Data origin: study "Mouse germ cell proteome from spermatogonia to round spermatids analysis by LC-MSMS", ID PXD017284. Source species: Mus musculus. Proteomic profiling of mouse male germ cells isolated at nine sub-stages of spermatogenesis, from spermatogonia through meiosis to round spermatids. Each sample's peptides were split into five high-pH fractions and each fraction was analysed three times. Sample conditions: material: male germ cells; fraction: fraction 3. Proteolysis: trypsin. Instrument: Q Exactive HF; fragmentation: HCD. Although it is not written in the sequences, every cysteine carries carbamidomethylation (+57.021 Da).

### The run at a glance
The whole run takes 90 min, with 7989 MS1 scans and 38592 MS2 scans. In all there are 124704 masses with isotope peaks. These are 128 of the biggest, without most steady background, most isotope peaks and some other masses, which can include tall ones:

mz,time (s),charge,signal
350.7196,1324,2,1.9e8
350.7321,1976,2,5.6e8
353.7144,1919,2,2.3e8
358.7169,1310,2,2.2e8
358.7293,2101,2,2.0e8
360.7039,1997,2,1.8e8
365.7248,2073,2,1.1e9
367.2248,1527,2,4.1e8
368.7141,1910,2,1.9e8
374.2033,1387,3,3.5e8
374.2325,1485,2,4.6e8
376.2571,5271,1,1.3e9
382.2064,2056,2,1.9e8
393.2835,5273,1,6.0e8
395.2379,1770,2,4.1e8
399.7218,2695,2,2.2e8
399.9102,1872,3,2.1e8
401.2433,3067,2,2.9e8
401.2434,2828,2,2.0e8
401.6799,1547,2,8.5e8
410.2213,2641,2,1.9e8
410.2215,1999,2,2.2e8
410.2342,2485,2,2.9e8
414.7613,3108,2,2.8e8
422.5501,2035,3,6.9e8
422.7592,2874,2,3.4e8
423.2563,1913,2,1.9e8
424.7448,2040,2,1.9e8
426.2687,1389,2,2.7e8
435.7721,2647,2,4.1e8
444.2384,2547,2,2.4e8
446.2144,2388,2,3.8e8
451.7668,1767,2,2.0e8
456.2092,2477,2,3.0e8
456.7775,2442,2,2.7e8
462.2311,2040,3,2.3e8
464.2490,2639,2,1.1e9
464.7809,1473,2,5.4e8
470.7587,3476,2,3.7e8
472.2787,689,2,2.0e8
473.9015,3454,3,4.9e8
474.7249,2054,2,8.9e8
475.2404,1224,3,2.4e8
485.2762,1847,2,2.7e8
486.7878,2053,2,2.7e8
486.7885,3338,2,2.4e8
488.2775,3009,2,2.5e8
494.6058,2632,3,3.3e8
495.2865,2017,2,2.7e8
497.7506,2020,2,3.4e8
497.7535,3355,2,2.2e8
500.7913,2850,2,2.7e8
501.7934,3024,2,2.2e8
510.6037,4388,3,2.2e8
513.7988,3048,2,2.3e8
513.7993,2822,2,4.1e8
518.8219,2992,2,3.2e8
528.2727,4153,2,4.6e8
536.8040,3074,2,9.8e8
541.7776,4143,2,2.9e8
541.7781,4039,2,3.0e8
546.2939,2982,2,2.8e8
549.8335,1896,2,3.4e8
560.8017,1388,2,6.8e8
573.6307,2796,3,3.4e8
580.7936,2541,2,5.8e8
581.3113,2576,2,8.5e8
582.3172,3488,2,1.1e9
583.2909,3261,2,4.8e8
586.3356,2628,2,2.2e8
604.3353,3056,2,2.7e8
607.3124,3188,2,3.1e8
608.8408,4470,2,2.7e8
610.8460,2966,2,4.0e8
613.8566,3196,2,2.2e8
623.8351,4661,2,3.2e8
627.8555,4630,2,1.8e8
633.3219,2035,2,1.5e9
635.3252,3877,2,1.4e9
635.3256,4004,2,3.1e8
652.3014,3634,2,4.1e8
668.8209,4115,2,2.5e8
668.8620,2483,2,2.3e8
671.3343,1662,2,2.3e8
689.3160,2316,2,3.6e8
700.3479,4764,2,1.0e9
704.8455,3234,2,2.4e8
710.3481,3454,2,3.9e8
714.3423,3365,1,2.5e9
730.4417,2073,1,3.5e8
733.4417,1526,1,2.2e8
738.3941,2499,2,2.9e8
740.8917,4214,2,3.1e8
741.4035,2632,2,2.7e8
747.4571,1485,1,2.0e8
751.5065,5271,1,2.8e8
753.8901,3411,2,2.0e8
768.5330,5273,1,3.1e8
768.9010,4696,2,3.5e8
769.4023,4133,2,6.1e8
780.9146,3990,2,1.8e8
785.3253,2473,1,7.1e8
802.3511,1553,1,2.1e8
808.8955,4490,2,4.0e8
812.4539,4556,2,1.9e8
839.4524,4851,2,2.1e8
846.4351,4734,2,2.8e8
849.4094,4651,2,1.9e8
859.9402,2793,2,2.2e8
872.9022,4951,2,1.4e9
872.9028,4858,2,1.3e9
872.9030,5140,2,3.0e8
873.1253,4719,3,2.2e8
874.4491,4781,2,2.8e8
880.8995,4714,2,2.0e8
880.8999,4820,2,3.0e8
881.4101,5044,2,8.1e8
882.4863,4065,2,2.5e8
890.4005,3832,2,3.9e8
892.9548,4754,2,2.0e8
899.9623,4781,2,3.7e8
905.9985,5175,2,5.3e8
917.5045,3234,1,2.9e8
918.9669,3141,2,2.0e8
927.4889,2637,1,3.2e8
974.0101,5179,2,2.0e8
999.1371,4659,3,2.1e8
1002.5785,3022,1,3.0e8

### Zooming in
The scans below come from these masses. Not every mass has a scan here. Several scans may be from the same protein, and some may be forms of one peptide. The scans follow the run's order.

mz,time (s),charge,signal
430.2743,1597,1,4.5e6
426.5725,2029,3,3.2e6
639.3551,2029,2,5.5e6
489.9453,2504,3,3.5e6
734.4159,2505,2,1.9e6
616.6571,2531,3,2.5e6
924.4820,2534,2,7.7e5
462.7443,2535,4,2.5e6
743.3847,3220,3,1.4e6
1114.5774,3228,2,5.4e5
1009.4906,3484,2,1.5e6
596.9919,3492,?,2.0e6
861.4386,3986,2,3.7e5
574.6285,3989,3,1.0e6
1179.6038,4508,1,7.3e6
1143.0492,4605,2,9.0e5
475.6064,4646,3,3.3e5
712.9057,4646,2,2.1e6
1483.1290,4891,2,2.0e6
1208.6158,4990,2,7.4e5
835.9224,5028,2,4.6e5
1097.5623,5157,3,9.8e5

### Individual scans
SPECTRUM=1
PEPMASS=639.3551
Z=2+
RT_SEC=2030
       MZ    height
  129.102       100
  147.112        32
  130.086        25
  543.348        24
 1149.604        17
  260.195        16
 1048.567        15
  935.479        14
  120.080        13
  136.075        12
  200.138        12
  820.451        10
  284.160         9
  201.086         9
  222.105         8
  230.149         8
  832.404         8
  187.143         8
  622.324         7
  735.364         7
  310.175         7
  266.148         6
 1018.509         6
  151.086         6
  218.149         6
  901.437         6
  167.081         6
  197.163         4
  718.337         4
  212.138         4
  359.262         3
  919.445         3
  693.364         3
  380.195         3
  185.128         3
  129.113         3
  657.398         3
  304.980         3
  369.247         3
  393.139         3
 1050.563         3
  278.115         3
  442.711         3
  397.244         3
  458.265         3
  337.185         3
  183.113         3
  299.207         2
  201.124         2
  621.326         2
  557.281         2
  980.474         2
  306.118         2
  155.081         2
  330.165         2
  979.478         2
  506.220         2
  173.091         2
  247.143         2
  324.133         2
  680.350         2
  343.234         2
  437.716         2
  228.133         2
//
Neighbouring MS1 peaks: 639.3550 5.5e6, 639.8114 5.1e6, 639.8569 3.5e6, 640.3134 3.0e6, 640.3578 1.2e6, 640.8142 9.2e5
Matches:
- KTIDYNPSVIK	99%
From: pre-mRNA 3' end processing protein WDR33 (Wdr33, Q8K4P0)
What each peak is:
- 129.102: y1-H2O
- 130.086: y1-NH3
- 136.075: imm(Y)
- 147.112: y1
- 212.138: b2-H2O
- 230.149: b2
- 260.195: y2
- 266.148: int PSV-H2O
- 278.115: int YN
- 284.160: int PSV
- 330.165: int TID
- 343.234: b3
- 359.262: y3
- 393.139: int DYN
- 397.244: int PSVI
- 458.265: b4
- 506.220: int IDYN
- 543.348: y5
- 621.326: b5
- 657.398: y6
- 718.337: b6-NH3
- 735.364: b6
- 820.451: y7
- 832.404: b7
- 901.437: b8-H2O
- 919.445: b8
- 935.479: y8
- 1018.509: b9
- 1048.567: y9
- 1149.604: y10

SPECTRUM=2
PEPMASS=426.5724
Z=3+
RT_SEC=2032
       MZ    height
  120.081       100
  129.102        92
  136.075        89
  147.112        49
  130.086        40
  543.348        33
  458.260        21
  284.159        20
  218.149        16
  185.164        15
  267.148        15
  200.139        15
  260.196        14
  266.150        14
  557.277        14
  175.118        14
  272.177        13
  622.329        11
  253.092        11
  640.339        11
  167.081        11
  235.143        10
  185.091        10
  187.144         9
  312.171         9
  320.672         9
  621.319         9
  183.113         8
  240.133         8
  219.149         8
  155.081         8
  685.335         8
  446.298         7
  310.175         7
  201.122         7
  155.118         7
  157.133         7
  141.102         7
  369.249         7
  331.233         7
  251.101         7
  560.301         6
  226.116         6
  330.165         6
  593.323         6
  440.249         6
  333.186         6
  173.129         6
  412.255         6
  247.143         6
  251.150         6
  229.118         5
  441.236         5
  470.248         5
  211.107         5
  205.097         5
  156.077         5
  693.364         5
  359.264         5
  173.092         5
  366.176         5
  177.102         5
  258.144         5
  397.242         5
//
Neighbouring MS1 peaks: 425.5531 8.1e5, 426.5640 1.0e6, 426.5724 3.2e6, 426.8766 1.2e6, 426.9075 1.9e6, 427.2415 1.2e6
The same neutral mass as scan 1, at another charge and at about the same time. Shared peaks include that scan's b4, b5, y1, y2, y3 and y5.
Matches:
- KTIDYNPSVIK	99%
From: pre-mRNA 3' end processing protein WDR33 (Wdr33, Q8K4P0)
What each peak is:
- 129.102: y1-H2O
- 130.086: y1-NH3
- 136.075: imm(Y)
- 147.112: y1
- 260.196: y2
- 266.150: int PSV-H2O
- 272.177: y5 2+
- 284.159: int PSV
- 330.165: int TID
- 359.264: y3
- 397.242: int PSVI
- 440.249: b4-H2O
- 441.236: b4-NH3
- 446.298: y4
- 458.260: b4
- 543.348: y5
- 593.323: a5
- 621.319: b5

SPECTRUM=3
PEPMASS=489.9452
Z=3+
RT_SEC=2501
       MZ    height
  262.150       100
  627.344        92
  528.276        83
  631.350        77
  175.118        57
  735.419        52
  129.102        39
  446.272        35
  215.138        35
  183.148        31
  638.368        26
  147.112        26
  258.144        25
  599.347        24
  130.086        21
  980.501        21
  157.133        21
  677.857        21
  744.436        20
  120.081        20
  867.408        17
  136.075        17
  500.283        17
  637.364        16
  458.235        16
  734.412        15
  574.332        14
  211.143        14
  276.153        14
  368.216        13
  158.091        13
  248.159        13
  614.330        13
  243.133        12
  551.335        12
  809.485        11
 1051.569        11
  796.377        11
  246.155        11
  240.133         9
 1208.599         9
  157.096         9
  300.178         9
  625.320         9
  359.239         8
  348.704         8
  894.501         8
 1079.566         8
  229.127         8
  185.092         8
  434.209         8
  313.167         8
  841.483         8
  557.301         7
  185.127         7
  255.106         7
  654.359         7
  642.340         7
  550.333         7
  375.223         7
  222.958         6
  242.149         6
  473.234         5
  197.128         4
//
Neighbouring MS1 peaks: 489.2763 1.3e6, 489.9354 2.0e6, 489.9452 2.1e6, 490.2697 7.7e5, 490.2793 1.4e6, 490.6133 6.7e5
Matches:
- LREEVPLGQSIAR	99%
From: E3 ubiquitin-protein ligase RNF31 (Rnf31, Q924T7)
What each peak is:
- 158.091: y1-NH3
- 175.118: y1
- 229.127: y2-NH3
- 246.155: y2
- 359.239: y3
- 446.272: y4
- 500.283: a4
- 528.276: b4
- 557.301: y5-NH3
- 574.332: y5
- 599.347: a5
- 614.330: y6-NH3
- 627.344: b5
- 631.350: y6
- 734.412: p 2+
- 744.436: y7
- 841.483: y8
- 894.501: b8

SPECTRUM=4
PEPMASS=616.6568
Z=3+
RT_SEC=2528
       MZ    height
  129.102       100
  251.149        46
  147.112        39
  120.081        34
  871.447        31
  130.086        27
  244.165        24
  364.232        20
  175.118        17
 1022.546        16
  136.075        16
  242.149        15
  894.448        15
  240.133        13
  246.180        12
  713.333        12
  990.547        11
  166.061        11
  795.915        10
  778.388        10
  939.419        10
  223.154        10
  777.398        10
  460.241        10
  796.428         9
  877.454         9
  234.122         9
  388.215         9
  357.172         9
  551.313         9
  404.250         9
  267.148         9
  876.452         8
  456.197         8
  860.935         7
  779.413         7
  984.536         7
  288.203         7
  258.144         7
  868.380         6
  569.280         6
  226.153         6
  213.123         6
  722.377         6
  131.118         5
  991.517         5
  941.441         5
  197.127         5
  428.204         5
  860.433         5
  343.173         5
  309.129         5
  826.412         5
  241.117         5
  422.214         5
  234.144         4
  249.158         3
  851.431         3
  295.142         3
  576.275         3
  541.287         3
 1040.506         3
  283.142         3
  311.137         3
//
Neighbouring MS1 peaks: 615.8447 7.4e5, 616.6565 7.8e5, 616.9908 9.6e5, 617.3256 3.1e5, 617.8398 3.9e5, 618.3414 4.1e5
Matches:
- KEFGGGHIKDEVFGTVK	99%
From: Twinfilin-1 (Twf1, Q91YR1)
What each peak is:
- 120.081: imm(F)
- 129.102: y1-H2O
- 130.086: y1-NH3
- 147.112: y1
- 240.133: b2-H2O
- 241.117: b2-NH3
- 246.180: y2
- 258.144: b2
- 309.129: int GGGH
- 357.172: b7 2+
- 404.250: y4
- 551.313: y5
- 576.275: b6
- 713.333: b7
- 722.377: y14 2+
- 795.915: y15 2+
- 826.412: b8
- 851.431: b16 2+
- 860.433: y16 2+
- 860.935: y16 2+ isotope
- 894.448: y8
- 1022.546: y9

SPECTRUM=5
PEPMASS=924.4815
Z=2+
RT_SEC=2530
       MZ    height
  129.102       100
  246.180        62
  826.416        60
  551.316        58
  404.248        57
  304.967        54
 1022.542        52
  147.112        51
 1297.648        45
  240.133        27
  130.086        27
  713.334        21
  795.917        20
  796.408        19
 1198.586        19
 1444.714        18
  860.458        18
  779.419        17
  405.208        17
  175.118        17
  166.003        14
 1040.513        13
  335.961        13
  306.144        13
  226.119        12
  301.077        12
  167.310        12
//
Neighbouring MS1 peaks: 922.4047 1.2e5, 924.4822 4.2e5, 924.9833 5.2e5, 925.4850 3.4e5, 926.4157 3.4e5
Same neutral mass as scan 4, in a different charge state and at about the same time. The peaks in common include that scan's b7, b8, y1, y2, y4, y5, y9 and y15 2+.
Matches:
- KEFGGGHIKDEVFGTVK	99%
From: Twinfilin-1 (Twf1, Q91YR1)
What each peak is:
- 129.102: y1-H2O
- 130.086: y1-NH3
- 147.112: y1
- 240.133: b2-H2O
- 246.180: y2
- 306.144: int FGT
- 404.248: y4
- 405.208: b3
- 551.316: y5
- 713.334: b7
- 779.419: y7
- 795.917: y15 2+
- 826.416: b8
- 1022.542: y9
- 1198.586: b11
- 1297.648: b12
- 1444.714: b13

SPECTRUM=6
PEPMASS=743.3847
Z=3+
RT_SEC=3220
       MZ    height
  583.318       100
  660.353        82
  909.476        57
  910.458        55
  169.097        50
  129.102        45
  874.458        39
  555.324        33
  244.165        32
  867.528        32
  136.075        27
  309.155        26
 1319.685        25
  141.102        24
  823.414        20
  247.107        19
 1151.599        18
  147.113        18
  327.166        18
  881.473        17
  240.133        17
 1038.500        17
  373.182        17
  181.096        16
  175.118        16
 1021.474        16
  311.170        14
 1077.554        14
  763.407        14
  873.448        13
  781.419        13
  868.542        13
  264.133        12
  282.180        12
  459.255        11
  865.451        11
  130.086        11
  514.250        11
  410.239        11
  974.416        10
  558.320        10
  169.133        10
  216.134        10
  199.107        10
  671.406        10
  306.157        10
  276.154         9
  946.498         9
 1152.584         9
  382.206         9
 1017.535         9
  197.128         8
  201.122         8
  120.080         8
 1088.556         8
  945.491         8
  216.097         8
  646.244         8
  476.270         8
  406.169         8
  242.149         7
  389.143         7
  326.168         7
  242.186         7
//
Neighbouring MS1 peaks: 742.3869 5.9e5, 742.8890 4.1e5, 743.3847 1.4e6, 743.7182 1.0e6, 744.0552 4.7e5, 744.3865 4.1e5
Matches:
- TRDPIPTQPALQSYPSSLEK	99%
From: E3 ubiquitin-protein ligase RNF31 (Rnf31, Q924T7)
What each peak is:
- 129.102: y1-H2O
- 130.086: y1-NH3
- 136.075: imm(Y)
- 141.102: int PA-CO
- 147.113: y1
- 169.097: int PA
- 181.096: int PT-H2O
- 199.107: int PT
- 201.122: int SL
- 216.097: int QS
- 242.149: int LQ
- 276.154: y2
- 282.180: int PAL
- 309.155: int PTQ-H2O
- 326.168: int DPI
- 327.166: int PTQ
- 373.182: b3
- 382.206: b7-H2O 2+
- 410.239: int QPAL
- 476.270: y4
- 514.250: int PSSLE
- 555.324: a5
- 583.318: b5
- 660.353: y6
- 763.407: b7-H2O
- 781.419: b7
- 823.414: y7
- 909.476: b8
- 910.458: y8
- 1021.474: y9-NH3
- 1038.500: y9
- 1077.554: b10
- 1151.599: y10
- 1319.685: y12

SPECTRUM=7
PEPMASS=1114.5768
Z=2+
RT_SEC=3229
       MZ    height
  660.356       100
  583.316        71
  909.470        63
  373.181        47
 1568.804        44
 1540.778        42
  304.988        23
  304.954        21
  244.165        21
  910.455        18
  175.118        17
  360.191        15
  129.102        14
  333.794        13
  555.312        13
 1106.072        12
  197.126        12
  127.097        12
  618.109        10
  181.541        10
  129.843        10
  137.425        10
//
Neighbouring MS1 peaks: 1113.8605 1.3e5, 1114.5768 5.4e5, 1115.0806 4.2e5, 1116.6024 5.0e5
Same neutral mass as scan 6, in a different charge state and at about the same time. The peaks in common include that scan's b3, b5, b8, y6 and y8.
Matches:
- TRDPIPTQPALQSYPSSLEK	90%
From: E3 ubiquitin-protein ligase RNF31 (Rnf31, Q924T7)
What each peak is:
- 129.102: y1-H2O
- 373.181: b3
- 583.316: b5
- 660.356: y6
- 909.470: b8
- 910.455: y8
- 1106.072: p-NH3 2+
- 1568.804: b14

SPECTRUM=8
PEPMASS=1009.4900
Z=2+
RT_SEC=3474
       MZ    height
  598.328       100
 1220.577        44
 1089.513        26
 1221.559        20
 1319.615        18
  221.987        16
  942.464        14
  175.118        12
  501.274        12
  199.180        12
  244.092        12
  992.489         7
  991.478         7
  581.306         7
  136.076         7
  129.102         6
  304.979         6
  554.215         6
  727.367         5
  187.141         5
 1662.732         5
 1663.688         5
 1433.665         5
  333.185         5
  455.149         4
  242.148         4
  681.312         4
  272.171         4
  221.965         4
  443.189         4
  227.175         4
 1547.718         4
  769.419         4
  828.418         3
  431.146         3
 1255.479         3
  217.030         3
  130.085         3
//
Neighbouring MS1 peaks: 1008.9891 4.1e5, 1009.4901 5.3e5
Matches:
- LLQDNNVMFNTEPPAGTR as its M+1 isotope	99%
From: E3 ubiquitin-protein ligase RNF31 (Rnf31, Q924T7)
What each peak is:
- 175.118: y1
- 199.180: a2
- 227.175: b2
- 242.148: int LQ
- 244.092: int QD
- 333.185: y3
- 443.189: int DNNV
- 501.274: y5
- 581.306: y6-NH3
- 598.328: y6
- 681.312: b6-NH3
- 727.367: y7
- 828.418: y8
- 942.464: y9
- 1089.513: y10
- 1220.577: y11
- 1319.615: y12
- 1433.665: y13
- 1547.718: y14
- 1662.732: y15

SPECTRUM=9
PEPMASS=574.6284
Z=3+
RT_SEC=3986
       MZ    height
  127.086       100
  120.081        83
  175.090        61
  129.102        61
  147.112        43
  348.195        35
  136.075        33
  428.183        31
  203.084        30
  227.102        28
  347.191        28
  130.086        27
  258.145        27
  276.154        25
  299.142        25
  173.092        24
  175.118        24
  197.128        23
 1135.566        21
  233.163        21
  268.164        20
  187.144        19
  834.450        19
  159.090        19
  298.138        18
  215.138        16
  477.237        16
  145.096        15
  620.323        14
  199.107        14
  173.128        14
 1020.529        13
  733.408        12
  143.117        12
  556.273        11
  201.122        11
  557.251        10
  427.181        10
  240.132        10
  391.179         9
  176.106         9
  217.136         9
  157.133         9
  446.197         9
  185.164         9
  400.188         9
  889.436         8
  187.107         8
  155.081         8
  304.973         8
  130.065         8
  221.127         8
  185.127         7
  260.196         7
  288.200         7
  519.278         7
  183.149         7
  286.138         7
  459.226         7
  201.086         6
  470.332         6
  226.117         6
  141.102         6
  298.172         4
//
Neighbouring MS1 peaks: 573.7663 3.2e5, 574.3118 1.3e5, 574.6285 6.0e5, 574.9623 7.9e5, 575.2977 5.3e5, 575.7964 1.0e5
Matches:
- AMLTAVDWTLTKDEK	99%
From: Endoplasmic reticulum transmembrane helix translocase (Atp13a1, Q9EPE9)
What each peak is:
- 129.102: y1-H2O
- 130.086: y1-NH3
- 147.112: y1
- 159.090: imm(W)
- 175.090: a2
- 203.084: b2
- 258.145: y2-H2O
- 276.154: y2
- 286.138: int AVD
- 391.179: y3
- 519.278: y4
- 620.323: y5
- 733.408: y6
- 834.450: y7
- 1020.529: y8
- 1135.566: y9

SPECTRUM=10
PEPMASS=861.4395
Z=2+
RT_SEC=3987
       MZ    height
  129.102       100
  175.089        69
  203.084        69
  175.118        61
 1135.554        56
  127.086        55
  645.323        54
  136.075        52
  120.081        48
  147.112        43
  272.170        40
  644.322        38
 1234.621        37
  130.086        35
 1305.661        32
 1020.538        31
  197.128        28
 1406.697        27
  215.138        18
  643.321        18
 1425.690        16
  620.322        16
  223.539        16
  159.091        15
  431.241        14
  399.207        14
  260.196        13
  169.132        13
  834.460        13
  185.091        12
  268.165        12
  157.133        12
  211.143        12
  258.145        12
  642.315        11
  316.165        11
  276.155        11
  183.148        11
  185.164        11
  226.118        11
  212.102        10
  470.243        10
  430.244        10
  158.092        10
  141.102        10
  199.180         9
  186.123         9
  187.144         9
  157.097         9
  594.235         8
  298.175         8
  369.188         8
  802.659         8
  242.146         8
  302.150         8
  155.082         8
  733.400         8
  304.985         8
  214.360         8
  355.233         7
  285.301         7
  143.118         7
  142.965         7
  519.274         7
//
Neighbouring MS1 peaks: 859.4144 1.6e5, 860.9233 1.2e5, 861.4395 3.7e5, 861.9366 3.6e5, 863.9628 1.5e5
Same neutral mass as scan 9, at another charge and at about the same time. The peaks in common include that scan's y1, y2, y4, y5, y6, y7, y8 and y9.
Matches:
- AMLTAVDWTLTKDEK	99%
From: Endoplasmic reticulum transmembrane helix translocase (Atp13a1, Q9EPE9)
What each peak is:
- 129.102: y1-H2O
- 130.086: y1-NH3
- 147.112: y1
- 159.091: imm(W)
- 175.089: a2
- 187.144: int LT-CO
- 197.128: int LT-H2O
- 203.084: b2
- 215.138: int LT
- 258.145: y2-H2O
- 276.155: y2
- 316.165: b3
- 399.207: b4-H2O
- 470.243: b5-H2O
- 519.274: y4
- 620.322: y5
- 644.322: y11-H2O 2+
- 733.400: y6
- 834.460: y7
- 1020.538: y8
- 1135.554: y9
- 1234.621: y10
- 1305.661: y11
- 1406.697: y12

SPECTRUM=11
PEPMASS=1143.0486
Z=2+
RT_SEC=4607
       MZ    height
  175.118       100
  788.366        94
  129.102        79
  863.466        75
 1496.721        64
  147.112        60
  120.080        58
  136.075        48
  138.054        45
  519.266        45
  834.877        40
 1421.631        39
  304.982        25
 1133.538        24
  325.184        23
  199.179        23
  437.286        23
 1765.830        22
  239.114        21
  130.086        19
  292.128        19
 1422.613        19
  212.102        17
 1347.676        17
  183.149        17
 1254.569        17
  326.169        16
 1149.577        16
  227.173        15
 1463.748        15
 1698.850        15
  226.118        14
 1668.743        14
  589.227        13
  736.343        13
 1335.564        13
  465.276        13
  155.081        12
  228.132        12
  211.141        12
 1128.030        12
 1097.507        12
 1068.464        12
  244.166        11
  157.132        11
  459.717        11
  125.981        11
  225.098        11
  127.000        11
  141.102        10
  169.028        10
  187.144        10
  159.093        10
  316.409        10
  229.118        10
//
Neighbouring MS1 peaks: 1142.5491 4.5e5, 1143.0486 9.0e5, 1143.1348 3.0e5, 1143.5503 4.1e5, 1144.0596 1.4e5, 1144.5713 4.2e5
Matches:
- SGFARPGDLEFEDFSQVINR as its M+1 isotope	85%
From: Cdc42-interacting protein 4 (Trip10, Q8CJ53)
What each peak is:
- 120.080: imm(F)
- 175.118: y1
- 292.128: b3
- 519.266: b5
- 788.366: b8
- 863.466: y7
- 1133.538: p-H2O 2+
- 1421.631: b13
- 1496.721: y12
- 1765.830: y15

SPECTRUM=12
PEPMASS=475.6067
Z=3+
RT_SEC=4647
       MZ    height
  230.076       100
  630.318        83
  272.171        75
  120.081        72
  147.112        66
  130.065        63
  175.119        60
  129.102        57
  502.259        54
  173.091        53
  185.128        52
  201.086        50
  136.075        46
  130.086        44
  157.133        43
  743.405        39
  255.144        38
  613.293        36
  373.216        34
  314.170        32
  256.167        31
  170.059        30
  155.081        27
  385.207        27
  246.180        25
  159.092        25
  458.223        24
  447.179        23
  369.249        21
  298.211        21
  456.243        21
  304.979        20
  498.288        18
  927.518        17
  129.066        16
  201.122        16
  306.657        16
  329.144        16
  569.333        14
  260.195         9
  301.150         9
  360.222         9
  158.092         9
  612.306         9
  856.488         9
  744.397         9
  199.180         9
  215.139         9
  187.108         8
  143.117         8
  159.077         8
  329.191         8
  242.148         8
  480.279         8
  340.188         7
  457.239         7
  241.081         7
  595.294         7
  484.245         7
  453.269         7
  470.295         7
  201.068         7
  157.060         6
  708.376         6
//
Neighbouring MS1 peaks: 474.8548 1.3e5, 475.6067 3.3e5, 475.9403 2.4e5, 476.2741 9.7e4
Matches:
- AELALALLQETPR	99%
From: E3 ubiquitin-protein ligase RNF31 (Rnf31, Q924T7)
What each peak is:
- 157.133: int LA-CO
- 158.092: y1-NH3
- 173.091: a2
- 175.119: y1
- 185.128: int LA
- 201.086: b2
- 242.148: int LQ
- 255.144: y2-NH3
- 256.167: int ALA
- 272.171: y2
- 298.211: int LAL
- 306.657: y5-H2O 2+
- 314.170: b3
- 369.249: int LALA
- 373.216: y3
- 385.207: b4
- 470.295: a5
- 480.279: b5-H2O
- 484.245: y4-H2O
- 498.288: b5
- 502.259: y4
- 569.333: b6
- 612.306: y5-H2O
- 613.293: y5-NH3
- 630.318: y5
- 743.405: y6
- 856.488: y7
- 927.518: y8

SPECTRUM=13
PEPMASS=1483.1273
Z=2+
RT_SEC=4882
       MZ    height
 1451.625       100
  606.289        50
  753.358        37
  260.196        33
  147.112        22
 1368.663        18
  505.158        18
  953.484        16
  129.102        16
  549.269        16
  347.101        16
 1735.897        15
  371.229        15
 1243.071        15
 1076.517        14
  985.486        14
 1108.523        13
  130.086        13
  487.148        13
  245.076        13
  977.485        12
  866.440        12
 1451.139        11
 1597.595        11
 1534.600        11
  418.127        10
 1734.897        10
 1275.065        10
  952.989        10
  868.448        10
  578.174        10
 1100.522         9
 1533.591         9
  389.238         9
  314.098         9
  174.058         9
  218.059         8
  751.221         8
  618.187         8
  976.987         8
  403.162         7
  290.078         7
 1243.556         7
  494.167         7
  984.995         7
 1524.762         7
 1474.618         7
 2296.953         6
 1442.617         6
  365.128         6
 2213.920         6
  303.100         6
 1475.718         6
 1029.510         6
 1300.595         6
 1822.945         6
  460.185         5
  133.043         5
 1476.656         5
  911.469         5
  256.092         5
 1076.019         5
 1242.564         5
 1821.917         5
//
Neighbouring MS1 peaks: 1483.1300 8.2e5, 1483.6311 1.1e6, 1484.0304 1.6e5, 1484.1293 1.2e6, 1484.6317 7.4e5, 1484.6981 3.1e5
Matches:
- (ac)-MEDSMDM(ox)DMSPLRPQNYLFGCELK	65%
- (ac)-MEDSMDMDM(ox)SPLRPQNYLFGCELK	35%
The site of the modification is ambiguous.
From: Nucleophosmin (Npm1, Q61937)
What each peak is (best match):
- 129.102: y1-H2O
- 130.086: y1-NH3
- 133.043: imm(C(cam))
- 147.112: y1
- 174.058: b1
- 218.059: int GC
- 245.076: int ED
- 260.196: y2
- 290.078: int CE
- 303.100: b2
- 347.101: int GCE
- 365.128: int FGC
- 371.229: y3-H2O
- 389.238: y3
- 403.162: int CEL
- 418.127: b3
- 460.185: int GCEL
- 487.148: b4-H2O
- 494.167: int FGCE
- 505.158: b4
- 549.269: y4
- 606.289: y5
- 618.187: b5-H2O
- 751.221: b6
- 753.358: y6
- 866.440: y7
- 911.469: y15 2+
- 976.987: y16 2+
- 977.485: y16 2+ isotope
- 1029.510: y8
- 1368.663: y11
- 1474.618: p-NH3 2+
- 1524.762: y12
- 1533.591: b13-CH4SO
- 1534.600: b13-CH4SO isotope
- 1597.595: b13
- 1734.897: y14
- 1735.897: y14 isotope
- 1821.917: y15

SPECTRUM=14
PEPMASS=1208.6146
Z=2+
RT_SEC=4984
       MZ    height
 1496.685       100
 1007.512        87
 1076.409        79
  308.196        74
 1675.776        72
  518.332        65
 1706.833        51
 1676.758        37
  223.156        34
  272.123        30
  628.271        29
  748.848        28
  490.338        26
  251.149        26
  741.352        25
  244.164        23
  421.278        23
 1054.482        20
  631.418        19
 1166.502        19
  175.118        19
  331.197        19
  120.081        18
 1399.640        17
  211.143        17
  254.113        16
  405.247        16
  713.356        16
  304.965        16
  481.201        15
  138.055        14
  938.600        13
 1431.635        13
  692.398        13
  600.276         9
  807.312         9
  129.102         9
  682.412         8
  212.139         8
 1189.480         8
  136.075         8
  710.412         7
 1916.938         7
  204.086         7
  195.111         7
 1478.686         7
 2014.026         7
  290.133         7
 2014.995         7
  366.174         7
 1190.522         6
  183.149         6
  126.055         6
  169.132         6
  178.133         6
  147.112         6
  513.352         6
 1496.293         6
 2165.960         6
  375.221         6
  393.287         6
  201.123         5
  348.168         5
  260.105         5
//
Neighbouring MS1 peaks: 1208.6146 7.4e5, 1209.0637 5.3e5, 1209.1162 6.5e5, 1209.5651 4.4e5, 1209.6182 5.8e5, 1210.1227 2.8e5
Matches:
- TSTLPPLPLPPLLPGDDDMDSPK	99%
From: Cyclin-dependent kinase 12 (Cdk12, Q14AX6)
What each peak is:
- 129.102: y1-H2O
- 147.112: y1
- 244.164: y2
- 272.123: b3-H2O
- 290.133: b3
- 308.196: int LPP
- 331.197: y3
- 405.247: int PPLP
- 421.278: int LPPL
- 518.332: int PPLPL
- 631.418: int PLPPLL
- 682.412: a7
- 692.398: b7-H2O
- 710.412: b7
- 748.848: y14 2+
- 807.312: y7
- 1007.512: y19 2+
- 1076.409: y10
- 1399.640: y13
- 1478.686: y14-H2O
- 1496.685: y14
- 1706.833: y16
- 1916.938: y18
- 2014.026: y19

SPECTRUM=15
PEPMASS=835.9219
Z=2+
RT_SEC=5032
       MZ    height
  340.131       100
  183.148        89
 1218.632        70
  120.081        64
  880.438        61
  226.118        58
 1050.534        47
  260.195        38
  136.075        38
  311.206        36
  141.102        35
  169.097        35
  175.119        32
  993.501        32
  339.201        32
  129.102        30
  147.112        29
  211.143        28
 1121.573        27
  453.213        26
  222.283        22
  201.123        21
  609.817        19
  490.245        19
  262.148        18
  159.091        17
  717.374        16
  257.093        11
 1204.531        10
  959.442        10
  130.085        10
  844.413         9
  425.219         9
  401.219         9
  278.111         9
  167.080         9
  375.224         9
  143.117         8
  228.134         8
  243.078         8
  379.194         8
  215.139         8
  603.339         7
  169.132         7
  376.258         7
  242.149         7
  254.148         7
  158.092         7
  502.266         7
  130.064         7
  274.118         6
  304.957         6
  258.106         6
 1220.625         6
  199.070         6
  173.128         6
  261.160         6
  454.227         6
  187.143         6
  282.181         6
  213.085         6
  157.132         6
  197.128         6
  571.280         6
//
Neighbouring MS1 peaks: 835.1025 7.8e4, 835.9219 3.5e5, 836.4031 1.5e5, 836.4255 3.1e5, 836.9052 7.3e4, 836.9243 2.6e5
Matches:
- (pyro)-QMPLPAGIYNLDDLK	99%
From: General transcription and DNA repair factor IIH helicase subunit XPD (Ercc2, O08811)
What each peak is:
- 129.102: y1-H2O
- 130.085: y1-NH3
- 136.075: imm(Y)
- 147.112: y1
- 226.118: int PAG
- 242.149: int AGI
- 243.078: b2
- 260.195: y2
- 282.181: int LPA
- 339.201: int LPAG
- 340.131: b3
- 375.224: y3
- 425.219: a4
- 453.213: b4
- 490.245: y4
- 502.266: int PAGIY
- 603.339: y5
- 609.817: y11 2+
- 717.374: y6
- 880.438: y7
- 1050.534: y9
- 1121.573: y10
- 1218.632: y11

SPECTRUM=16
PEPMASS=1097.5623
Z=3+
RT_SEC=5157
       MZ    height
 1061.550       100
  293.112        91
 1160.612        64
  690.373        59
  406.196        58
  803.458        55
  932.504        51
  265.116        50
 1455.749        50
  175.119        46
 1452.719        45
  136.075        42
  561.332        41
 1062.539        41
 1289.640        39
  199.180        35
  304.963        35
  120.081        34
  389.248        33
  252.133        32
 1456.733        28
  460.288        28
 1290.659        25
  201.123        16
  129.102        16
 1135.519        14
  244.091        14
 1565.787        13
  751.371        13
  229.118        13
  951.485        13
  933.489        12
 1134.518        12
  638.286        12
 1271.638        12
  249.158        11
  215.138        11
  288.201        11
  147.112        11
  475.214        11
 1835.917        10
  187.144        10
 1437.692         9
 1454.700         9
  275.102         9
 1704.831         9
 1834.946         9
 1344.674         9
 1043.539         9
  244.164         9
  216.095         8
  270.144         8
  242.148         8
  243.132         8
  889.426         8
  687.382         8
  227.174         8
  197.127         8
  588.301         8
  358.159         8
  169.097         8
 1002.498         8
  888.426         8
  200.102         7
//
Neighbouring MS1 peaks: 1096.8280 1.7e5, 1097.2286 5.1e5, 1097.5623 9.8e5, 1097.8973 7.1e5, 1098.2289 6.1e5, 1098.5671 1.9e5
Matches:
- EYLVSLINAHSLDPATLYEVEELETATIR as its M+1 isotope	95%
- EYLVSLIN(deam)AHSLDPATLYEVEELETATIR	5%
Deamidation and a 13C precursor both add about 1 Da.
From: E3 ubiquitin-protein ligase RNF31 (Rnf31, Q924T7)
What each peak is (best match):
- 136.075: imm(Y)
- 169.097: int PA
- 175.119: y1
- 187.144: int TL-CO
- 197.127: int TL-H2O
- 199.180: int LI-CO
- 201.123: int SL
- 215.138: int TL
- 227.174: int LI
- 229.118: int LD
- 243.132: int EL
- 252.133: int PAT-H2O
- 265.116: a2
- 270.144: int PAT
- 275.102: b2-H2O
- 288.201: y2
- 293.112: b2
- 358.159: int EVE
- 389.248: y3
- 406.196: b3
- 460.288: y4
- 561.332: y5
- 690.373: y6
- 803.458: y7
- 932.504: b8
- 1043.539: y9-H2O
- 1061.550: y9
- 1160.612: y10
- 1271.638: y11-H2O
- 1289.640: y11
- 1452.719: y12
- 1455.749: b13
- 1565.787: y13
- 1834.946: y16

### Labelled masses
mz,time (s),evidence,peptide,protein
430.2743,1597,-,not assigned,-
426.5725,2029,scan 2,KTIDYNPSVIK,Wdr33
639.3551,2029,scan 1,KTIDYNPSVIK,Wdr33
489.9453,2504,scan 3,LREEVPLGQSIAR,Rnf31
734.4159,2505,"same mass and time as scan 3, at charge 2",LREEVPLGQSIAR,Rnf31
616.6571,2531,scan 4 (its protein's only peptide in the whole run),KEFGGGHIKDEVFGTVK,Twf1 (rests on one peptide)
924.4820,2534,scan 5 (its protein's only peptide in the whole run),KEFGGGHIKDEVFGTVK,Twf1 (rests on one peptide)
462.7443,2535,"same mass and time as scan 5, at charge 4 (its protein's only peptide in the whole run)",KEFGGGHIKDEVFGTVK,Twf1 (rests on one peptide)
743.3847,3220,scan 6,TRDPIPTQPALQSYPSSLEK,Rnf31
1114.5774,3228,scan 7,TRDPIPTQPALQSYPSSLEK,Rnf31
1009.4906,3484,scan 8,LLQDNNVMFNTEPPAGTR as its M+1 isotope,Rnf31
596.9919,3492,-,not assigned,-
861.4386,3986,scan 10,AMLTAVDWTLTKDEK,Atp13a1
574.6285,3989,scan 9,AMLTAVDWTLTKDEK,Atp13a1
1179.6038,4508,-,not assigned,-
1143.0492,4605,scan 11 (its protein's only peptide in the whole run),SGFARPGDLEFEDFSQVINR as its M+1 isotope,Trip10 (rests on one peptide)
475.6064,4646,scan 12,AELALALLQETPR,Rnf31
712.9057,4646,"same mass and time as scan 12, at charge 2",AELALALLQETPR,Rnf31
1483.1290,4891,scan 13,(ac)-MEDSMDM(ox)DMSPLRPQNYLFGCELK (site uncertain),Npm1
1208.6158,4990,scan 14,TSTLPPLPLPPLLPGDDDMDSPK,Cdk12
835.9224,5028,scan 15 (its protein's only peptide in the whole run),(pyro)-QMPLPAGIYNLDDLK,Ercc2 (rests on one peptide)
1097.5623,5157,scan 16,EYLVSLINAHSLDPATLYEVEELETATIR as its M+1 isotope,Rnf31

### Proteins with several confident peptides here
- Scans 3, 6, 7, 8, 12 and 16: 5 peptides of E3 ubiquitin-protein ligase RNF31 (Rnf31, Q924T7). These scans cover residues 429-448, 653-665, 939-956, 998-1026 and 1051-1063 of its 1066 residues.